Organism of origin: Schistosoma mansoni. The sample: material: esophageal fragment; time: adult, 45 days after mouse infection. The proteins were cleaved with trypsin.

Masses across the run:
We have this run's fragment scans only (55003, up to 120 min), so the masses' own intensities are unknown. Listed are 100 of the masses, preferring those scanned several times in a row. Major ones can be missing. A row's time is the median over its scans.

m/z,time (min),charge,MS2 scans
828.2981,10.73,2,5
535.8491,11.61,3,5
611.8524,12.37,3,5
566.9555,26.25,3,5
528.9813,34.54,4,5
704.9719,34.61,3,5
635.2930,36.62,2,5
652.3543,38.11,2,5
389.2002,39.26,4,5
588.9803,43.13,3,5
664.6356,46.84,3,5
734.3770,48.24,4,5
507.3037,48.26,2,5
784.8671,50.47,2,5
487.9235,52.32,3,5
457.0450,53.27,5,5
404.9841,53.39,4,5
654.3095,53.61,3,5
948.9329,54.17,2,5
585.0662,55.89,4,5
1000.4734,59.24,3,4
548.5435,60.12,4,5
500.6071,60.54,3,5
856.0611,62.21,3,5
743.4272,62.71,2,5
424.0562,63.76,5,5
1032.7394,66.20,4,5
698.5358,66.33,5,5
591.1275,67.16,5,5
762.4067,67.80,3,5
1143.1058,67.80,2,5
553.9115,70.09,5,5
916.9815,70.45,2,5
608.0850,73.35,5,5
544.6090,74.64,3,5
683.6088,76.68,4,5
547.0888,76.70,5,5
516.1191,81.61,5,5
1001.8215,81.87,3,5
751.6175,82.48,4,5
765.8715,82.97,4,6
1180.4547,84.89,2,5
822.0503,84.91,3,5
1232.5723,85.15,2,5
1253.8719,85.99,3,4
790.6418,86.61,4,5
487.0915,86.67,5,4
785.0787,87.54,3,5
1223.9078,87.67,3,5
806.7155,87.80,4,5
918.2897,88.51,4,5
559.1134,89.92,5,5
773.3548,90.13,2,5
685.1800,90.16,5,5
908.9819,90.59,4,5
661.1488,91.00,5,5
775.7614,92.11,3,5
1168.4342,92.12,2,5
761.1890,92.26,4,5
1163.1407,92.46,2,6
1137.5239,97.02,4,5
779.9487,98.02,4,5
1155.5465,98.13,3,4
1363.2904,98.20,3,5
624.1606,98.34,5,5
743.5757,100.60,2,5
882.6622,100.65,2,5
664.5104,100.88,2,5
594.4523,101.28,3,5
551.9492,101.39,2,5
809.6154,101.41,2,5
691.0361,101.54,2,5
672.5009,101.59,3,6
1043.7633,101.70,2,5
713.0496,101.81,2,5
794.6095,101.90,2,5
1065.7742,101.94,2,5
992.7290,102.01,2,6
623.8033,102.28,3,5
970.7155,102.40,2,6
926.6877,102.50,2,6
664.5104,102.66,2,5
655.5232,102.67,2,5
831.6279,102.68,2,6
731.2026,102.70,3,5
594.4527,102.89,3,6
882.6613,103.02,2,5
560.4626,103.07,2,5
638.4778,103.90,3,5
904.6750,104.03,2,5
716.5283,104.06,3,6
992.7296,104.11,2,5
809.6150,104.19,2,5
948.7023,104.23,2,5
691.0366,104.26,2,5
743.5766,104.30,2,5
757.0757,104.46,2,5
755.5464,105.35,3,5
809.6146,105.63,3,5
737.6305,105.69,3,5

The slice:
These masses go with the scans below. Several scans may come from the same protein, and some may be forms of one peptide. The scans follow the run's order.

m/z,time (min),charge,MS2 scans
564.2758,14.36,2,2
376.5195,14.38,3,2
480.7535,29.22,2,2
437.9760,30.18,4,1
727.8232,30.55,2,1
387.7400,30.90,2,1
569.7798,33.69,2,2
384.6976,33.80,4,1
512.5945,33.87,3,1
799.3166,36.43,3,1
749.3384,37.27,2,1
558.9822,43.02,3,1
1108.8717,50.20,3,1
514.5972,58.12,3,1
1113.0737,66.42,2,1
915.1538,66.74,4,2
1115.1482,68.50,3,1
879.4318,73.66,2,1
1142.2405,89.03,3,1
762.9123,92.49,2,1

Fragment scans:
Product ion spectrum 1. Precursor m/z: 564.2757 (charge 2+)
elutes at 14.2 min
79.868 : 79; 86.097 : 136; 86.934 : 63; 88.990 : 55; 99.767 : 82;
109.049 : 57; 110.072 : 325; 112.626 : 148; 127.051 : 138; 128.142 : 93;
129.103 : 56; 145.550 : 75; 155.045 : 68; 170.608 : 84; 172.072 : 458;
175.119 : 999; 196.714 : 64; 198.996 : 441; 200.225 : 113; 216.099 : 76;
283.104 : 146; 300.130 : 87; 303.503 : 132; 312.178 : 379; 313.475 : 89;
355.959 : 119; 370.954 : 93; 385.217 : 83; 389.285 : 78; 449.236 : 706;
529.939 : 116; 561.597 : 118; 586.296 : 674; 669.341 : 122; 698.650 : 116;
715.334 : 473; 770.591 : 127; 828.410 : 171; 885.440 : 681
Peaks accounted for:
175.119	y1
449.236	y3
885.440	y7
586.296	y4
715.334	y5
172.072	b2
312.178	y2
110.072	imm. H
283.104	b4-NH3
86.097	imm. L/I
300.130	b4
155.045	b2-NH3
Peptide call: GNAGLEHHHR (0.99)
Protein: Large ribosomal subunit protein uL15 (A0A5K4F6K1)

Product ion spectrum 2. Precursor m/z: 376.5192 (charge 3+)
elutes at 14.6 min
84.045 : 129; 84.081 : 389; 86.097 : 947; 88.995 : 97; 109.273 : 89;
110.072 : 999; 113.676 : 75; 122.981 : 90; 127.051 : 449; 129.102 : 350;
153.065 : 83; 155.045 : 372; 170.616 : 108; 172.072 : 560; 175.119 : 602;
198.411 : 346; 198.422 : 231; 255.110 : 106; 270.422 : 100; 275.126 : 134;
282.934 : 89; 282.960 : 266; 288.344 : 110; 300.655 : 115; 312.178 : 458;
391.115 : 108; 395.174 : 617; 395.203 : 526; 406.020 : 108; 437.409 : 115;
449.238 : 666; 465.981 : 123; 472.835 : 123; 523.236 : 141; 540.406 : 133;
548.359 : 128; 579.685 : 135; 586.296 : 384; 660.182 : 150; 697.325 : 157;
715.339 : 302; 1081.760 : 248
The same neutral mass as scan 1, in a different charge state and at about the same time. Recurring here: that scan's b2, y1, y2, y3, y4 and y5.
Peaks accounted for:
110.072	imm. H
86.097	imm. L/I
449.238	y3
175.119	y1
172.072	b2
395.203	b5-H2O
312.178	y2
586.296	y4
155.045	b2-NH3
715.339	y5
697.325	y5-H2O
275.126	int. HH
84.045	imm. E-H2O
Peptide call: GNAGLEHHHR (0.99)
Protein: Large ribosomal subunit protein uL15 (A0A5K4F6K1)

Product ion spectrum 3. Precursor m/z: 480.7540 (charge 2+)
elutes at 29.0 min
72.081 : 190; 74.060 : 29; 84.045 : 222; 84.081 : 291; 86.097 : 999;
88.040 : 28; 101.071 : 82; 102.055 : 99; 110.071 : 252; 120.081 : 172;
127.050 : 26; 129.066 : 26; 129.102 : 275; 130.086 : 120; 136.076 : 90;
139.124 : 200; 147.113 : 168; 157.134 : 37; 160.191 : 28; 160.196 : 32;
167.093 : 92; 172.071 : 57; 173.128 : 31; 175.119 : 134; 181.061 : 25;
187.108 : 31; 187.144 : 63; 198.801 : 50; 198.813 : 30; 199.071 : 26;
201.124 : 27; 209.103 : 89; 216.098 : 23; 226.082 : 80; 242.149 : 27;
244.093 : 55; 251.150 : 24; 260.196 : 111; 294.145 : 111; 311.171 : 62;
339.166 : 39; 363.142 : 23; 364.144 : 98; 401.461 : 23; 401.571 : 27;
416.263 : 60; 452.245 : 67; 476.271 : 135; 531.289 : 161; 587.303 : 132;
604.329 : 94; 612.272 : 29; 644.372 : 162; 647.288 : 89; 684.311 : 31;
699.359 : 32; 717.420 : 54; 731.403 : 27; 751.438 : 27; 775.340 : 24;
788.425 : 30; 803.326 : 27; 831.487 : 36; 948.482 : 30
Peaks accounted for:
86.097	imm. L/I
84.081	imm. K-NH3
129.102	y1-H2O
84.045	imm. E-H2O
147.113	y1
476.271	y4
587.303	y5-NH3
130.086	y1-NH3
260.196	y2
102.055	a1
604.329	y5
101.071	imm. Q
226.082	b2-H2O
244.093	b2
717.420	y6
339.166	b3-H2O
216.098	a2
Peptide call: ENIQSELK (0.99)
Protein: FYVE-type domain-containing protein (A0A5K4FB48)
Likely co-fragmented peptide: GNGSLDQLR (2+, m/z 480.25): b2 172.071, y1 175.119, y3 416.263, y4 531.289, y5 644.372, y6 731.403, y7 788.425

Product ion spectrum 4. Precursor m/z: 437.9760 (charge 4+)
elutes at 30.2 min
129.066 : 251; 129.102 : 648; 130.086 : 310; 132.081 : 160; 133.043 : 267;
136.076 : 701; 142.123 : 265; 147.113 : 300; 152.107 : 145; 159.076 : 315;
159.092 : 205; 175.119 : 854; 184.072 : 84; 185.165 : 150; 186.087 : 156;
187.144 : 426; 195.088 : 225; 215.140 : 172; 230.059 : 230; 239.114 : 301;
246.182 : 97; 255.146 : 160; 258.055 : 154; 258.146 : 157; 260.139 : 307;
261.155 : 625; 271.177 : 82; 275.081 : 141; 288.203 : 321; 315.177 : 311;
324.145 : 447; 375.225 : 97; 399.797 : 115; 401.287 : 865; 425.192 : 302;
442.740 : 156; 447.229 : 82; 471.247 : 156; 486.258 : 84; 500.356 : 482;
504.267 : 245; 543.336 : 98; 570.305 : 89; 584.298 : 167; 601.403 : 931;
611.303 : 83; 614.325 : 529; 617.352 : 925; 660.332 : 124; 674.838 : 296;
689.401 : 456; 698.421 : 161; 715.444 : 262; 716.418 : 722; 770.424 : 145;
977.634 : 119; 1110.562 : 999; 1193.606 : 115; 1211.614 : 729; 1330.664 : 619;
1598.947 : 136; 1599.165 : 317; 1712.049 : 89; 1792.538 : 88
Peaks accounted for:
1110.562	y10
175.119	y1
1211.614	y11
1330.664	y12-H2O
614.325	y6
187.144	a2
425.192	int. TWH
674.838	y12 2+
159.092	imm. W
215.140	b2
255.146	y2-NH3
442.740	y8 2+
770.424	y7
660.332	b11 2+
1193.606	y11-H2O
Peptide call: LTWHTPENRPSGTPR (0.99)
Protein: Putative chromobox protein (G4VDS7)
Likely co-fragmented peptide: C(+57.02)NTVLIR (2+, m/z 438.24): b2 275.081, y2 288.203, y3 401.287, y4 500.356, y5 601.403, y6 715.444

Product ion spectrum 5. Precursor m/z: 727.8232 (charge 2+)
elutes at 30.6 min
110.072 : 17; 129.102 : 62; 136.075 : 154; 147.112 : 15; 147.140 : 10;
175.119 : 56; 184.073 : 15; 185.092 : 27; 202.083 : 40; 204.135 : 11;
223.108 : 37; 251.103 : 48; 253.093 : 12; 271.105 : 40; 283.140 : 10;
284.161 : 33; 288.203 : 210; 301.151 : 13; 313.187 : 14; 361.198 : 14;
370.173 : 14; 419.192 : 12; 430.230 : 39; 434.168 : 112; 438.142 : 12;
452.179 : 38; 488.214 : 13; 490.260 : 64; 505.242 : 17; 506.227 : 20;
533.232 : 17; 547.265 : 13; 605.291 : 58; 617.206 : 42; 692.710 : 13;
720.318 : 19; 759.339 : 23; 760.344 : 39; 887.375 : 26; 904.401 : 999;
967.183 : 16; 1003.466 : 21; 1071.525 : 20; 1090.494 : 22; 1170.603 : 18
Peaks accounted for:
904.401	y8
288.203	y2
136.075	imm. Y
434.168	b4-H2O
490.260	y4
605.291	y5
175.119	y1
251.103	b2
617.206	int. PSDDSD
202.083	int. SN
452.179	b4
223.108	a2
284.161	int. SVP
185.092	int. PS
887.375	y8-NH3
1090.494	y10
1003.466	y9
720.318	y6
533.232	b5-H2O
184.073	int. SN-H2O
301.151	int. NSV
283.140	int. NSV-H2O
Peptide call: YSNSVPSDDSDIR (0.99)
Protein: Putative rab15, 13, 10, 1, 35, 5, and (A0A3Q0KV92)

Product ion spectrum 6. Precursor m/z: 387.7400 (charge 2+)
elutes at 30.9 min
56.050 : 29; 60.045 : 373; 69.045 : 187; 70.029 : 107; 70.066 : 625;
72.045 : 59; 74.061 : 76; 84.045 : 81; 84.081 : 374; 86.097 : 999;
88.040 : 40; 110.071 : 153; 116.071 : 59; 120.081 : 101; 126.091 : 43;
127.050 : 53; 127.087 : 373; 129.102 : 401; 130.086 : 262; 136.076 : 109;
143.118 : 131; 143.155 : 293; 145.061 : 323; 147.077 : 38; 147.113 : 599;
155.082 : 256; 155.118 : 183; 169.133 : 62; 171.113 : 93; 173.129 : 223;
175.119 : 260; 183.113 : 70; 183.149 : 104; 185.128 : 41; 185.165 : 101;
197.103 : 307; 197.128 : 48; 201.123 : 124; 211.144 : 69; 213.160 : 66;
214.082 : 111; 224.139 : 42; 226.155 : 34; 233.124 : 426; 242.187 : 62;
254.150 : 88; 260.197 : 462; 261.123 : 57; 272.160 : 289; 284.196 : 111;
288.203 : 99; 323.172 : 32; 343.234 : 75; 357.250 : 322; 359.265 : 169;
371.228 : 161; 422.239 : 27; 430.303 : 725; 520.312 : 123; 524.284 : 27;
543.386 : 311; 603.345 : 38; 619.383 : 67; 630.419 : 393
Peaks accounted for:
86.097	imm. L/I
430.303	y4
147.113	y1
260.197	y2
129.102	y1-H2O
630.419	y6
84.081	imm. K-NH3
60.045	imm. S
145.061	b2
543.386	y5
272.160	int. SLA
130.086	y1-NH3
359.265	y3
371.228	int. SLAV
284.196	int. LAV
214.082	b3-H2O
254.150	int. SLA-H2O
242.187	y2-H2O
127.050	b2-H2O
Peptide call: GSSLAVIK (0.99)
Protein: Putative methionyl-tRNA synthetase (G4V705)

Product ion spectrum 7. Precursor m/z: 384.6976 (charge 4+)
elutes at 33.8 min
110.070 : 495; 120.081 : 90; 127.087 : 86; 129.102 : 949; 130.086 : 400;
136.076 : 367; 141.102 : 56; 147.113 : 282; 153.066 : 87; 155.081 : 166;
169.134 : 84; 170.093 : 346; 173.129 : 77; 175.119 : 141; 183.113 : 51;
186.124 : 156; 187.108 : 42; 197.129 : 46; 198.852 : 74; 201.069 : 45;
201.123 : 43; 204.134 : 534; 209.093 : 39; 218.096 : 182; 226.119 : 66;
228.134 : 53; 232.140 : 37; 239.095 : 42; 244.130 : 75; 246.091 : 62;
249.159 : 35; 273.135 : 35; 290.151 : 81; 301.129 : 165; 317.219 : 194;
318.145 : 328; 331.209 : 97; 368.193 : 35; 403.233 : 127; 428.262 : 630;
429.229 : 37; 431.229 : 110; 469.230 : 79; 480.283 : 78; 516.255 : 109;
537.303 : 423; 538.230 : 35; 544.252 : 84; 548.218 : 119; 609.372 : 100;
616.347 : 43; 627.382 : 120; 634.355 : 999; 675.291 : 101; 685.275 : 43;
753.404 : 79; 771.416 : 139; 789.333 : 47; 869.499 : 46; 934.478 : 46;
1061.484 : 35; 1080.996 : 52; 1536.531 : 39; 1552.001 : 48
Peaks accounted for:
634.355	y6
129.102	y1-H2O
204.134	y2
110.070	imm. H
537.303	y5
130.086	y1-NH3
136.076	imm. Y
318.145	int. PGY
147.113	y1
317.219	y3
218.096	int. NM-CO
155.081	int. PG
301.129	int. YH
186.124	y2-H2O
771.416	y7
431.229	int. PGYI
127.087	int. PG-CO
544.252	int. DKYH
480.283	y4
244.130	int. DK
246.091	int. NM
228.134	b2
934.478	y8
187.108	y2-NH3
273.135	int. YH-CO
538.230	int. MDKY
Peptide call: INMDKYHPGYIGK (0.99)
Protein: Large ribosomal subunit protein uL15 (A0A5K4F6K1)

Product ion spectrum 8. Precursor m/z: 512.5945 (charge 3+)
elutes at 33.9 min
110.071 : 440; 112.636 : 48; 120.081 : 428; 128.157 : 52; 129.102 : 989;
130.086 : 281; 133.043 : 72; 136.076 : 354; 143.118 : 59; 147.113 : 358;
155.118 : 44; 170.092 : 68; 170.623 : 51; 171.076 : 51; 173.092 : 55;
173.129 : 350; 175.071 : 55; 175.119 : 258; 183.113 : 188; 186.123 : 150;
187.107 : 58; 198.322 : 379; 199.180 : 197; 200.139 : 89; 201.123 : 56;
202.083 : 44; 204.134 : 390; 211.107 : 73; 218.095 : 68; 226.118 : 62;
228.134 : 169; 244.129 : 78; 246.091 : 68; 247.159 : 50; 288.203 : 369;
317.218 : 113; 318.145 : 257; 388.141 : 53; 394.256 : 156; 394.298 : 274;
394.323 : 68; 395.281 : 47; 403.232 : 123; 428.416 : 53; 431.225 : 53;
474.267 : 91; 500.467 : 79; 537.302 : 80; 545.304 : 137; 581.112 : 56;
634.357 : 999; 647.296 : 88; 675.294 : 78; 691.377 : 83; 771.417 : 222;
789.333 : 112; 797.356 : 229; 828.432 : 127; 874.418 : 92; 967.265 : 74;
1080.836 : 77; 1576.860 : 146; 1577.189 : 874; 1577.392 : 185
Same neutral mass as scan 7, in a different charge state and at about the same time. Recurring here: that scan's b2, y1, y2, y3, y5, y6 and y7.
Peaks accounted for:
634.357	y6
129.102	y1-H2O
110.071	imm. H
204.134	y2
147.113	y1
136.076	imm. Y
130.086	y1-NH3
318.145	int. PGY
771.417	y7
228.134	b2
186.123	y2-H2O
317.218	y3
200.139	a2
537.302	y5
211.107	b2-NH3
187.107	y2-NH3
Peptide call: INMDKYHPGYIGK (0.99)
Protein: Large ribosomal subunit protein uL15 (A0A5K4F6K1)

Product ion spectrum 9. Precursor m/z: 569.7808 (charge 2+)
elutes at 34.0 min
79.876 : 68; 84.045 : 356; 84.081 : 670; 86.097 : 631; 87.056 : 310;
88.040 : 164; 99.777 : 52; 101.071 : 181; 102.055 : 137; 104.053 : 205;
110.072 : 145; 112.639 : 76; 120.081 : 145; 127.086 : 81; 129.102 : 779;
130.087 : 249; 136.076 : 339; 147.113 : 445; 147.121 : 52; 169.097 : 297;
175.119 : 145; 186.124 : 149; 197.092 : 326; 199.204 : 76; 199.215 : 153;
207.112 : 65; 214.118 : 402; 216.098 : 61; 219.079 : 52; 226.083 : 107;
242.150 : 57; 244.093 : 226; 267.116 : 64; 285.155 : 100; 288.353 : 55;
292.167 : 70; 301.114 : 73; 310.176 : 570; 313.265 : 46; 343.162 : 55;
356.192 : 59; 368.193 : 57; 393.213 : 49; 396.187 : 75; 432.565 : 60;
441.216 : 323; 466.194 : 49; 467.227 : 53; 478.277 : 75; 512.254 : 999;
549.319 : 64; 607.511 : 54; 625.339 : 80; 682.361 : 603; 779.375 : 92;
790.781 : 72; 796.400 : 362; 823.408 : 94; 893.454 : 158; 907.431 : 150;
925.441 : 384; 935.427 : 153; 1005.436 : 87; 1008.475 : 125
Peaks accounted for:
512.254	y4
129.102	y1-H2O
84.081	imm. K-NH3
86.097	imm. L/I
682.361	y6
310.176	y2
147.113	y1
214.118	b2
925.441	y8
796.400	y7
84.045	imm. E-H2O
136.076	imm. Y
197.092	b2-NH3
441.216	y3
87.056	imm. N
130.087	y1-NH3
244.093	int. NE
104.053	imm. M
907.431	y8-H2O
186.124	a2
102.055	imm. E
226.083	int. NE-H2O
285.155	int. NGI
779.375	y7-NH3
625.339	y5
301.114	int. ENG
292.167	y2-H2O
216.098	int. NE-CO
356.192	int. NGIA
242.150	int. GIA
343.162	b3
Peptide call: VNENGIAMYK (0.99)
Protein: Putative methionyl-tRNA synthetase (G4V705)

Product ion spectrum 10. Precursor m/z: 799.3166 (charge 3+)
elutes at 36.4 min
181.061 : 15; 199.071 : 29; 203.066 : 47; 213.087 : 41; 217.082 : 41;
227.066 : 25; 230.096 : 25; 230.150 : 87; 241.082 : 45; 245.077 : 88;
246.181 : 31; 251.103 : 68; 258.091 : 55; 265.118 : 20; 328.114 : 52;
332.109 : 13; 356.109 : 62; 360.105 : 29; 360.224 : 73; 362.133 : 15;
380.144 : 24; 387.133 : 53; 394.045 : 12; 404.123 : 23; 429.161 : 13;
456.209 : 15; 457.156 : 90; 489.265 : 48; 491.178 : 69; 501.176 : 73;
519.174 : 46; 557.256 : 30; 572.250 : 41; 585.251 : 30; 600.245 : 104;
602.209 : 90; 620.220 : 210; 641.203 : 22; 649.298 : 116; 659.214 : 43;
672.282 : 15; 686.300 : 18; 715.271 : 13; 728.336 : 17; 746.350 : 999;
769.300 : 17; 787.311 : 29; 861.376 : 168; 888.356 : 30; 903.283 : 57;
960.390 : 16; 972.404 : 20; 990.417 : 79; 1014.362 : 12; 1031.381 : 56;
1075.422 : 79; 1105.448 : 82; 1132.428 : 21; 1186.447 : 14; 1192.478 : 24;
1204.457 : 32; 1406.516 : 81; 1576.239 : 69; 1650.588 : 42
Peaks accounted for: nothing assigned
Peptide call: unknown

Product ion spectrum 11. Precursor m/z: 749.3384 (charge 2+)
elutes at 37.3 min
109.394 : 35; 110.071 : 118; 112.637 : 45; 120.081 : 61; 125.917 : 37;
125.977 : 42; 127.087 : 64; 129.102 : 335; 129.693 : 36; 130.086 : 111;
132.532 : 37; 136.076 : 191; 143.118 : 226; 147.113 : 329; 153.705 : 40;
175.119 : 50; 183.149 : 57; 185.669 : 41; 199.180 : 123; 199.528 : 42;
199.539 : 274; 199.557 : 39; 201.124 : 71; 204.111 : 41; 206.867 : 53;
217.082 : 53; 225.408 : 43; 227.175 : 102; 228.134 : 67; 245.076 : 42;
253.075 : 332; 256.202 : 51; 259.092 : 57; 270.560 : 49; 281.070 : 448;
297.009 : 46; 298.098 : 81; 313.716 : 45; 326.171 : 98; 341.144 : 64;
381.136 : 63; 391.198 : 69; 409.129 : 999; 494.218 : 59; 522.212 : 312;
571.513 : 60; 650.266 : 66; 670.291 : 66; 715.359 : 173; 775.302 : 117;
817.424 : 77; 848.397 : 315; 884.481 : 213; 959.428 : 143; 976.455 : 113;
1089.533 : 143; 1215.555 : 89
Peaks accounted for:
409.129	b3
281.070	b2
129.102	y1-H2O
253.075	a2
147.113	y1
848.397	y8
522.212	b4
1089.533	y10
959.428	y9-NH3
110.071	imm. H
976.455	y9
130.086	y1-NH3
650.266	b5
381.136	a3
494.218	a4
Peptide call: C(+39.99)HQLQTEADDAVK (0.40) / something unlisted (0.60)
Protein: FYVE-type domain-containing protein (A0A5K4FB48), if the peptide is right

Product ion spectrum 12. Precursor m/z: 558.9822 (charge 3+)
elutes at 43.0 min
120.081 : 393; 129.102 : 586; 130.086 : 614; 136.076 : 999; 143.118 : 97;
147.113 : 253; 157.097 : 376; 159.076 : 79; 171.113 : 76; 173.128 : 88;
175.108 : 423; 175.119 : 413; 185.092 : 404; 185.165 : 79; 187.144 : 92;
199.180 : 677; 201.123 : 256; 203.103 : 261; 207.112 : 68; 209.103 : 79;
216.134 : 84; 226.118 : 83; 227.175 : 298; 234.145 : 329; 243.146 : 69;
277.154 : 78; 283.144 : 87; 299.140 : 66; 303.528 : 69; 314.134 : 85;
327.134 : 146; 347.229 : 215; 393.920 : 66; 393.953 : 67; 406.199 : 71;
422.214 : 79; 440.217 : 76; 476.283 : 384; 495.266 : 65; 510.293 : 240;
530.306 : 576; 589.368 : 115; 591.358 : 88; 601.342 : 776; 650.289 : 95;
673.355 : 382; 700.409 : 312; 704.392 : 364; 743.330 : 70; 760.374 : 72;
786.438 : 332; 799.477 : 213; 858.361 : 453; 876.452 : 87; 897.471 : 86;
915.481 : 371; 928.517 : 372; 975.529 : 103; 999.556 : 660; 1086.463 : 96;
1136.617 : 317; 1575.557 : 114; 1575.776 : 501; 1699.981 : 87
Peaks accounted for:
601.342	y6
199.180	a2
999.556	y10
530.306	y5
175.119	y1
928.517	y9
1136.617	y11
700.409	y7
227.175	b2
799.477	y8
975.529	b9
876.452	b8
Peptide call: LLSPQHAEVVAGALNR (0.99)
Protein: Ran binding protein 9-related (G4VEU8)

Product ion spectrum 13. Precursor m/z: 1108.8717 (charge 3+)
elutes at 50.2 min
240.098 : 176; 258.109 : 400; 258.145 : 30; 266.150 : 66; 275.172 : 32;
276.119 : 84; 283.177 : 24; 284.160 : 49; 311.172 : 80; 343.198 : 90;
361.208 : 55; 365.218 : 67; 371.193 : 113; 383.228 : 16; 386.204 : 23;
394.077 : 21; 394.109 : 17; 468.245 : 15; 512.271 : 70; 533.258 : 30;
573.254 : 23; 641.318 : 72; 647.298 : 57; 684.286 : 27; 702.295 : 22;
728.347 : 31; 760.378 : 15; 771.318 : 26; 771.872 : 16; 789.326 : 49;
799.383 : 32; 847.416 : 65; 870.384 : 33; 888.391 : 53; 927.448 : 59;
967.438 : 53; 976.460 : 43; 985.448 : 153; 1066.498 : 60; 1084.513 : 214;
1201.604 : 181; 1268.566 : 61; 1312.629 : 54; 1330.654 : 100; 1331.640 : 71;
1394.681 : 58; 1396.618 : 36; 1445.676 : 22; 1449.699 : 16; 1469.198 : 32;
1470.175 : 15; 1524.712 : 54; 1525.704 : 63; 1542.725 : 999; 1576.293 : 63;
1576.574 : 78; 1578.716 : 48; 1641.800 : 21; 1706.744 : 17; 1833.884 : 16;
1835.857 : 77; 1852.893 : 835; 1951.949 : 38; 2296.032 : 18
Peaks accounted for:
1542.725	y13
1852.893	y16
258.109	b3-H2O
1201.604	y10
371.193	b4-H2O
1330.654	y11
276.119	b3
311.172	int. VPN
1835.857	y16-NH3
641.318	int. PVSVEE
512.271	int. PVSVE
266.150	int. PVS-H2O
847.416	y7
1525.704	b29 2+
647.298	y5
1312.629	y11-H2O
1524.712	y13-H2O
284.160	int. PVS
976.460	y8
1951.949	y17
275.172	y2
258.145	y2-NH3
533.258	y4
386.204	y3-H2O
1445.676	y12
1641.800	y14
383.228	int. PVSV
771.872	y13 2+
760.378	y6
468.245	b5-H2O
Peptide call: TSSIPVSVEESAGEVPNVPDEPKESINEEQK (0.90)
Protein: Putative chromobox protein (G4VDS7)

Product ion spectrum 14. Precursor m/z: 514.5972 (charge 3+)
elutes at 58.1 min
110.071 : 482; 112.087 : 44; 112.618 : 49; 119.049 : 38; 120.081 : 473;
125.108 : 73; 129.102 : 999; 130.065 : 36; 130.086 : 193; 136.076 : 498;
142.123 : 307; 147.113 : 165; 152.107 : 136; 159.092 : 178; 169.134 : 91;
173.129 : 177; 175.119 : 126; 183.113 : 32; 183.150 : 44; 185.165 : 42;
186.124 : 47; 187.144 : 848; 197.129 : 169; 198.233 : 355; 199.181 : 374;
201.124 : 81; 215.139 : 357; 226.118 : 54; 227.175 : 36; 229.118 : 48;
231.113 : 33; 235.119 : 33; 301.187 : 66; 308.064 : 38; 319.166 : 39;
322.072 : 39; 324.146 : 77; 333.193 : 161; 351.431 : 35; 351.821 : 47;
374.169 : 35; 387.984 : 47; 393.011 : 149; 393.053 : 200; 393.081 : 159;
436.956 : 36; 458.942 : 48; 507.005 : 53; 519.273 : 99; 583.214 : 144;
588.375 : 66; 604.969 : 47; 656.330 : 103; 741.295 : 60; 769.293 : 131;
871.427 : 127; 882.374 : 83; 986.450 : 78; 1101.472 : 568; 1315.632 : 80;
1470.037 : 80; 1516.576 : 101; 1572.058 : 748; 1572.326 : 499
Peaks accounted for:
129.102	y1-H2O
187.144	a2
1101.472	y8
110.071	imm. H
215.139	b2
130.086	y1-NH3
159.092	imm. W
197.129	b2-H2O
147.113	y1
333.193	y2
871.427	y6
656.330	y4
519.273	y3
986.450	y7
Peptide call: LTLIDDSQHWWK (0.99)
Protein: Putative dreadlocks/dock (G4VBX5)

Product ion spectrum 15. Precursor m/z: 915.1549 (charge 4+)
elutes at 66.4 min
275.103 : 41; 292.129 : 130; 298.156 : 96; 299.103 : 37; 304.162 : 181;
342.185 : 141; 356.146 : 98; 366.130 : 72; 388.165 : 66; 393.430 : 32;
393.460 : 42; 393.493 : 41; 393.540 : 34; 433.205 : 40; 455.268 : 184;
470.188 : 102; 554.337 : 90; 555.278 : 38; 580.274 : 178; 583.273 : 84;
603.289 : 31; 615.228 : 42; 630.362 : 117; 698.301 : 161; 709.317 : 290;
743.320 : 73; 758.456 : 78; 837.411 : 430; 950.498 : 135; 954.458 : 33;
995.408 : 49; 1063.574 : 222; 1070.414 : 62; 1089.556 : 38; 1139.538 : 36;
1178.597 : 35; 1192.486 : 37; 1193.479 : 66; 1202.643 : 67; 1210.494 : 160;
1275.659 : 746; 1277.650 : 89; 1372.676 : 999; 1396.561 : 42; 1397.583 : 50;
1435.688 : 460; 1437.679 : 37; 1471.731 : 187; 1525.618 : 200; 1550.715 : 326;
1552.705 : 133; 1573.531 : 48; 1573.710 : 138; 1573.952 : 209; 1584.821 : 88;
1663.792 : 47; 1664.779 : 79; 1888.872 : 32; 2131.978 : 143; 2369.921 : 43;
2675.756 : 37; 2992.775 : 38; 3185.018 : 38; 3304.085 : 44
Peaks accounted for:
1275.659	y10
1435.688	y11
837.411	y6
1550.715	y12
709.317	y5
1063.574	y8
1525.618	b12
304.162	y2
580.274	y4
698.301	int. PEENLD
1210.494	b10
950.498	y7
470.188	int. PEEN
356.146	int. EPE
298.156	b2-NH3
583.273	int. PEENL
1193.479	b10-NH3
995.408	b8
1663.792	y13
1396.561	b11
433.205	y3
555.278	y13 3+
1192.486	b10-H2O
1178.597	y9
393.540	y9 3+
1888.872	y15-H2O
Peptide call: WKGYSEEDNTWEPEENLDC(+57.02)PDLIKEFEER (0.99)
Protein: Putative chromobox protein (G4VDS7)
Likely co-fragmented peptide: YQSDYYPIMIVPADESDKPIWSK (3+, m/z 915.78): b2 292.129, y5 630.362, y6 758.456, y9 1089.556, y12 1372.676, y14 1584.821

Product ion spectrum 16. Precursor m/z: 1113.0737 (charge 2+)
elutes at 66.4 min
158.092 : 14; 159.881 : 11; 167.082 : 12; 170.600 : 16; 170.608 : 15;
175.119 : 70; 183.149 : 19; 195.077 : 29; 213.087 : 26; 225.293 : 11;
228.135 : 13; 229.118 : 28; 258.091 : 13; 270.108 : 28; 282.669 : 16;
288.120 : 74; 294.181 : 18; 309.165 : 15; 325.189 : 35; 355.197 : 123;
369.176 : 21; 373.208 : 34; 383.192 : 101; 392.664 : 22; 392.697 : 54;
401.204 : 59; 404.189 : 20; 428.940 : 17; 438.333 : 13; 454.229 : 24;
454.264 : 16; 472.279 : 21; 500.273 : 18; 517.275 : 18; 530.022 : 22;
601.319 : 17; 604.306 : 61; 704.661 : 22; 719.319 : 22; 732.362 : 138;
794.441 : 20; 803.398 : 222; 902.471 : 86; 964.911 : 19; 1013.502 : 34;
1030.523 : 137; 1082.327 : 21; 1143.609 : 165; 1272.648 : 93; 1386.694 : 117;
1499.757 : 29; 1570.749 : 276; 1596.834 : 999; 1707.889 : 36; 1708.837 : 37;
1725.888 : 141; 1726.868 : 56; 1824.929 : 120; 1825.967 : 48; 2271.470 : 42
Peaks accounted for:
1596.834	y15
803.398	y8
1143.609	y11
1725.888	y16
732.362	y7
1030.523	y10
1824.929	y17
1386.694	y13
383.192	b4-H2O
1272.648	y12
902.471	y9
288.120	b3
175.119	y1
604.306	y5
401.204	b4
1708.837	y16-NH3
1707.889	y16-H2O
325.189	int. PLN
373.208	a4
1013.502	y10-NH3
1499.757	y14
270.108	b3-H2O
229.118	int. VE
213.087	b2-H2O
454.229	int. EPLN
472.279	a5
404.189	y3
517.275	y4
500.273	b5
158.092	y1-NH3
228.135	int. LN
Peptide call: ETGIVEPLNELQVAGASLNDR (0.99)
Protein: Ran binding protein 9-related (G4VEU8)

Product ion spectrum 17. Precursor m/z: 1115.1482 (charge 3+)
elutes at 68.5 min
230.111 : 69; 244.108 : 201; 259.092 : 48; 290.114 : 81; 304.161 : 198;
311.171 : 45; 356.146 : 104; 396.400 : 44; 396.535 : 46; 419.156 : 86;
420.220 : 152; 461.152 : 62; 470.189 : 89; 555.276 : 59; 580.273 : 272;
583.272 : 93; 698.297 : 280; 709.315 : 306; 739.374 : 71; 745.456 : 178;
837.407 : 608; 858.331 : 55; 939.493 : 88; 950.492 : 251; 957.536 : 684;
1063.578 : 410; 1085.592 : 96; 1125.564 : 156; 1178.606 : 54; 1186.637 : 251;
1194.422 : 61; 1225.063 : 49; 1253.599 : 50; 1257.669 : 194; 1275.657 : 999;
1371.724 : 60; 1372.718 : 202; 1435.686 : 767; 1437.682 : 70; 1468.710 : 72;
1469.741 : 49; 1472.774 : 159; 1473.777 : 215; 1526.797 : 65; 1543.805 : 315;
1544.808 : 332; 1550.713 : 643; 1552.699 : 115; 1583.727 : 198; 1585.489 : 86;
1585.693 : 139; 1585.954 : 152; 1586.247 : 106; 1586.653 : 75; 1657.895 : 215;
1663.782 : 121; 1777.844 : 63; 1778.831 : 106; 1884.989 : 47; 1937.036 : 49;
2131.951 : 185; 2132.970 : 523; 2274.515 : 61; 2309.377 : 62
Compared with scan 15, the neutral mass is about 314.17 Da lighter. The peaks in common include that scan's y5, y6, y7, y8, y9, y10, y11 and y12.
Peaks accounted for:
1275.657	y10
1435.686	y11
1550.713	y12
837.407	y6
2132.970	y17
1063.578	y8
709.315	y5
698.297	int. PEENLD
580.273	y4
950.492	y7
304.161	y2
356.146	int. EPE
583.272	int. PEENL
470.189	int. PEEN
419.156	b4-H2O
290.114	b3-H2O
1777.844	y14
461.152	int. SEED
1194.422	b10-NH3
1178.606	y9
259.092	int. EE
Peptide call: GYSEEDNTWEPEENLDC(+57.02)PDLIKEFEER (0.99)
Protein: Putative chromobox protein (G4VDS7)

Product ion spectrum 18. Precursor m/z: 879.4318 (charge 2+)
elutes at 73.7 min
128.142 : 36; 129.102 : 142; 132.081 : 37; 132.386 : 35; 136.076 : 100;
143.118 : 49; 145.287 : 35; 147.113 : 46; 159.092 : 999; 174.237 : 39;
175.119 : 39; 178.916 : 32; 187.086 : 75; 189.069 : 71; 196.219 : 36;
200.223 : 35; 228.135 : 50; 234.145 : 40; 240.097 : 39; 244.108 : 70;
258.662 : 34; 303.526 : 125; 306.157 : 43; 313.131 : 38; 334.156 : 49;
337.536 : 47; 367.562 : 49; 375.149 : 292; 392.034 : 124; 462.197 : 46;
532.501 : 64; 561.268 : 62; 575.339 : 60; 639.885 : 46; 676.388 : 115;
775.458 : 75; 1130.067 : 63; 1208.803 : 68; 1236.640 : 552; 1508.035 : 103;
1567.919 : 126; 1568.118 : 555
Peaks accounted for:
159.092	imm. W
1236.640	y11
375.149	b3
129.102	y1-H2O
676.388	y6
136.076	imm. Y
775.458	y7
189.069	b2
244.108	int. GW
561.268	int. PSNYV
575.339	y5
334.156	int. WF
147.113	y1
462.197	int. PSNY
306.157	int. WF-CO
234.145	y2
Peptide call: MGWFPSNYVTLDLSK (0.99)
Protein: Putative dreadlocks/dock (G4VBX5)

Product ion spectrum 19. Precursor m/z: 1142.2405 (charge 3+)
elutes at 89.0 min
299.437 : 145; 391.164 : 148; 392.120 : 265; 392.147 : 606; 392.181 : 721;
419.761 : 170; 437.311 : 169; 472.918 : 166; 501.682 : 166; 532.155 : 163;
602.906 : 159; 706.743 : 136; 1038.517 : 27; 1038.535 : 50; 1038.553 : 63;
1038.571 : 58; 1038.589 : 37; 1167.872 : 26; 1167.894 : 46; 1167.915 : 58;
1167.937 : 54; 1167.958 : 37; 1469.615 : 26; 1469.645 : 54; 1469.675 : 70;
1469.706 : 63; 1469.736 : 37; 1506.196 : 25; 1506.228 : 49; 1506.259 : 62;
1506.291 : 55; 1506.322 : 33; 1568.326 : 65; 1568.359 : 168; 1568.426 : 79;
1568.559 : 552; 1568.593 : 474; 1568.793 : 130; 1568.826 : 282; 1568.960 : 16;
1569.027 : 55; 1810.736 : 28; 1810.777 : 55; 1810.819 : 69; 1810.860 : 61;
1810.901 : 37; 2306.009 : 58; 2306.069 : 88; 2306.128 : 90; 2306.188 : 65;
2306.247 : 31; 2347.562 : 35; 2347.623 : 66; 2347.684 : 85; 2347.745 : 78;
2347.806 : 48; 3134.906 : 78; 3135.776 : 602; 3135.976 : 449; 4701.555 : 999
Peaks accounted for: nothing assigned
Peptide call: unassigned

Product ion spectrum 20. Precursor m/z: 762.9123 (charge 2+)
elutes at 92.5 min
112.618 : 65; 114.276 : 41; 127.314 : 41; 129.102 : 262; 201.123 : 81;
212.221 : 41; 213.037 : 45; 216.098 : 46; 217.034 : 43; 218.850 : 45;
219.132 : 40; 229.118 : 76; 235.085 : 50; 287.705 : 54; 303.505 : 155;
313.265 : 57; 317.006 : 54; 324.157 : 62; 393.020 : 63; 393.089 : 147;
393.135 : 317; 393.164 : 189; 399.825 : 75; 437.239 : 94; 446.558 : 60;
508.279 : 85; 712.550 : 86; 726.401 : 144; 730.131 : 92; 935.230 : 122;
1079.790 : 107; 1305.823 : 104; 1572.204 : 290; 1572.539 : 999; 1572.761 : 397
Peaks accounted for:
726.401	y7
201.123	a2
229.118	b2
219.132	y2
Peptide call: DLSQLELPPELASL (0.60) / something unlisted (0.40)
Protein: Ran binding protein 9-related (G4VEU8), if the peptide is right

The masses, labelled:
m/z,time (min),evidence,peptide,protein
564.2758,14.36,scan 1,GNAGLEHHHR,Large ribosomal subunit protein uL15 (A0A5K4F6K1)
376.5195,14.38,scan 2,GNAGLEHHHR,Large ribosomal subunit protein uL15 (A0A5K4F6K1)
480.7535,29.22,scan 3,ENIQSELK,FYVE-type domain-containing protein (A0A5K4FB48)
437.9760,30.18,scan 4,LTWHTPENRPSGTPR,Putative chromobox protein (G4VDS7)
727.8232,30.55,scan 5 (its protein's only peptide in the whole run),YSNSVPSDDSDIR,"Putative rab15, 13, 10, 1, 35, 5, and (A0A3Q0KV92) (rests on one peptide)"
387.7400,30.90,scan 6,GSSLAVIK,Putative methionyl-tRNA synthetase (G4V705)
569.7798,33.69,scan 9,VNENGIAMYK,Putative methionyl-tRNA synthetase (G4V705)
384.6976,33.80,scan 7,INMDKYHPGYIGK,Large ribosomal subunit protein uL15 (A0A5K4F6K1)
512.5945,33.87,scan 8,INMDKYHPGYIGK,Large ribosomal subunit protein uL15 (A0A5K4F6K1)
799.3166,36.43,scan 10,unlabelled,-
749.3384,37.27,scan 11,C(+39.99)HQLQTEADDAVK (only a guess),"FYVE-type domain-containing protein (A0A5K4FB48), if the peptide is right"
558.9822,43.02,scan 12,LLSPQHAEVVAGALNR,Ran binding protein 9-related (G4VEU8)
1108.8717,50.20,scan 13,TSSIPVSVEESAGEVPNVPDEPKESINEEQK,Putative chromobox protein (G4VDS7)
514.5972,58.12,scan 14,LTLIDDSQHWWK,Putative dreadlocks/dock (G4VBX5)
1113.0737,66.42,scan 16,ETGIVEPLNELQVAGASLNDR,Ran binding protein 9-related (G4VEU8)
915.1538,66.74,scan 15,WKGYSEEDNTWEPEENLDC(+57.02)PDLIKEFEER,Putative chromobox protein (G4VDS7)
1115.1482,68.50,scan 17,GYSEEDNTWEPEENLDC(+57.02)PDLIKEFEER,Putative chromobox protein (G4VDS7)
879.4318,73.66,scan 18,MGWFPSNYVTLDLSK,Putative dreadlocks/dock (G4VBX5)
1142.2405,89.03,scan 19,unlabelled,-
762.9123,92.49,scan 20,DLSQLELPPELASL (uncertain),"Ran binding protein 9-related (G4VEU8), if the peptide is right"

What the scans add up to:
- Scans 1, 2, 7 and 8: 2 peptides of Large ribosomal subunit protein uL15 (A0A5K4F6K1). These scans cover residues 34-56 of its 149 residues.
- Scans 4, 13, 15 and 17: 4 peptides of Putative chromobox protein (G4VDS7). These scans cover residues 39-67, 118-148 and 216-230 of its 245 residues.
- Scans 6 and 9: 2 peptides of Putative methionyl-tRNA synthetase (G4V705). These scans cover residues 264-273 and 281-288 of its 298 residues.
- Scans 12 and 16: 2 peptides of Ran binding protein 9-related (G4VEU8). These scans cover residues 78-98 and 198-213 of its 278 residues. Scan 20 may belong here too.
- Scans 14 and 18: 2 peptides of Putative dreadlocks/dock (G4VBX5). These scans cover residues 32-43 and 291-305 of its 692 residues.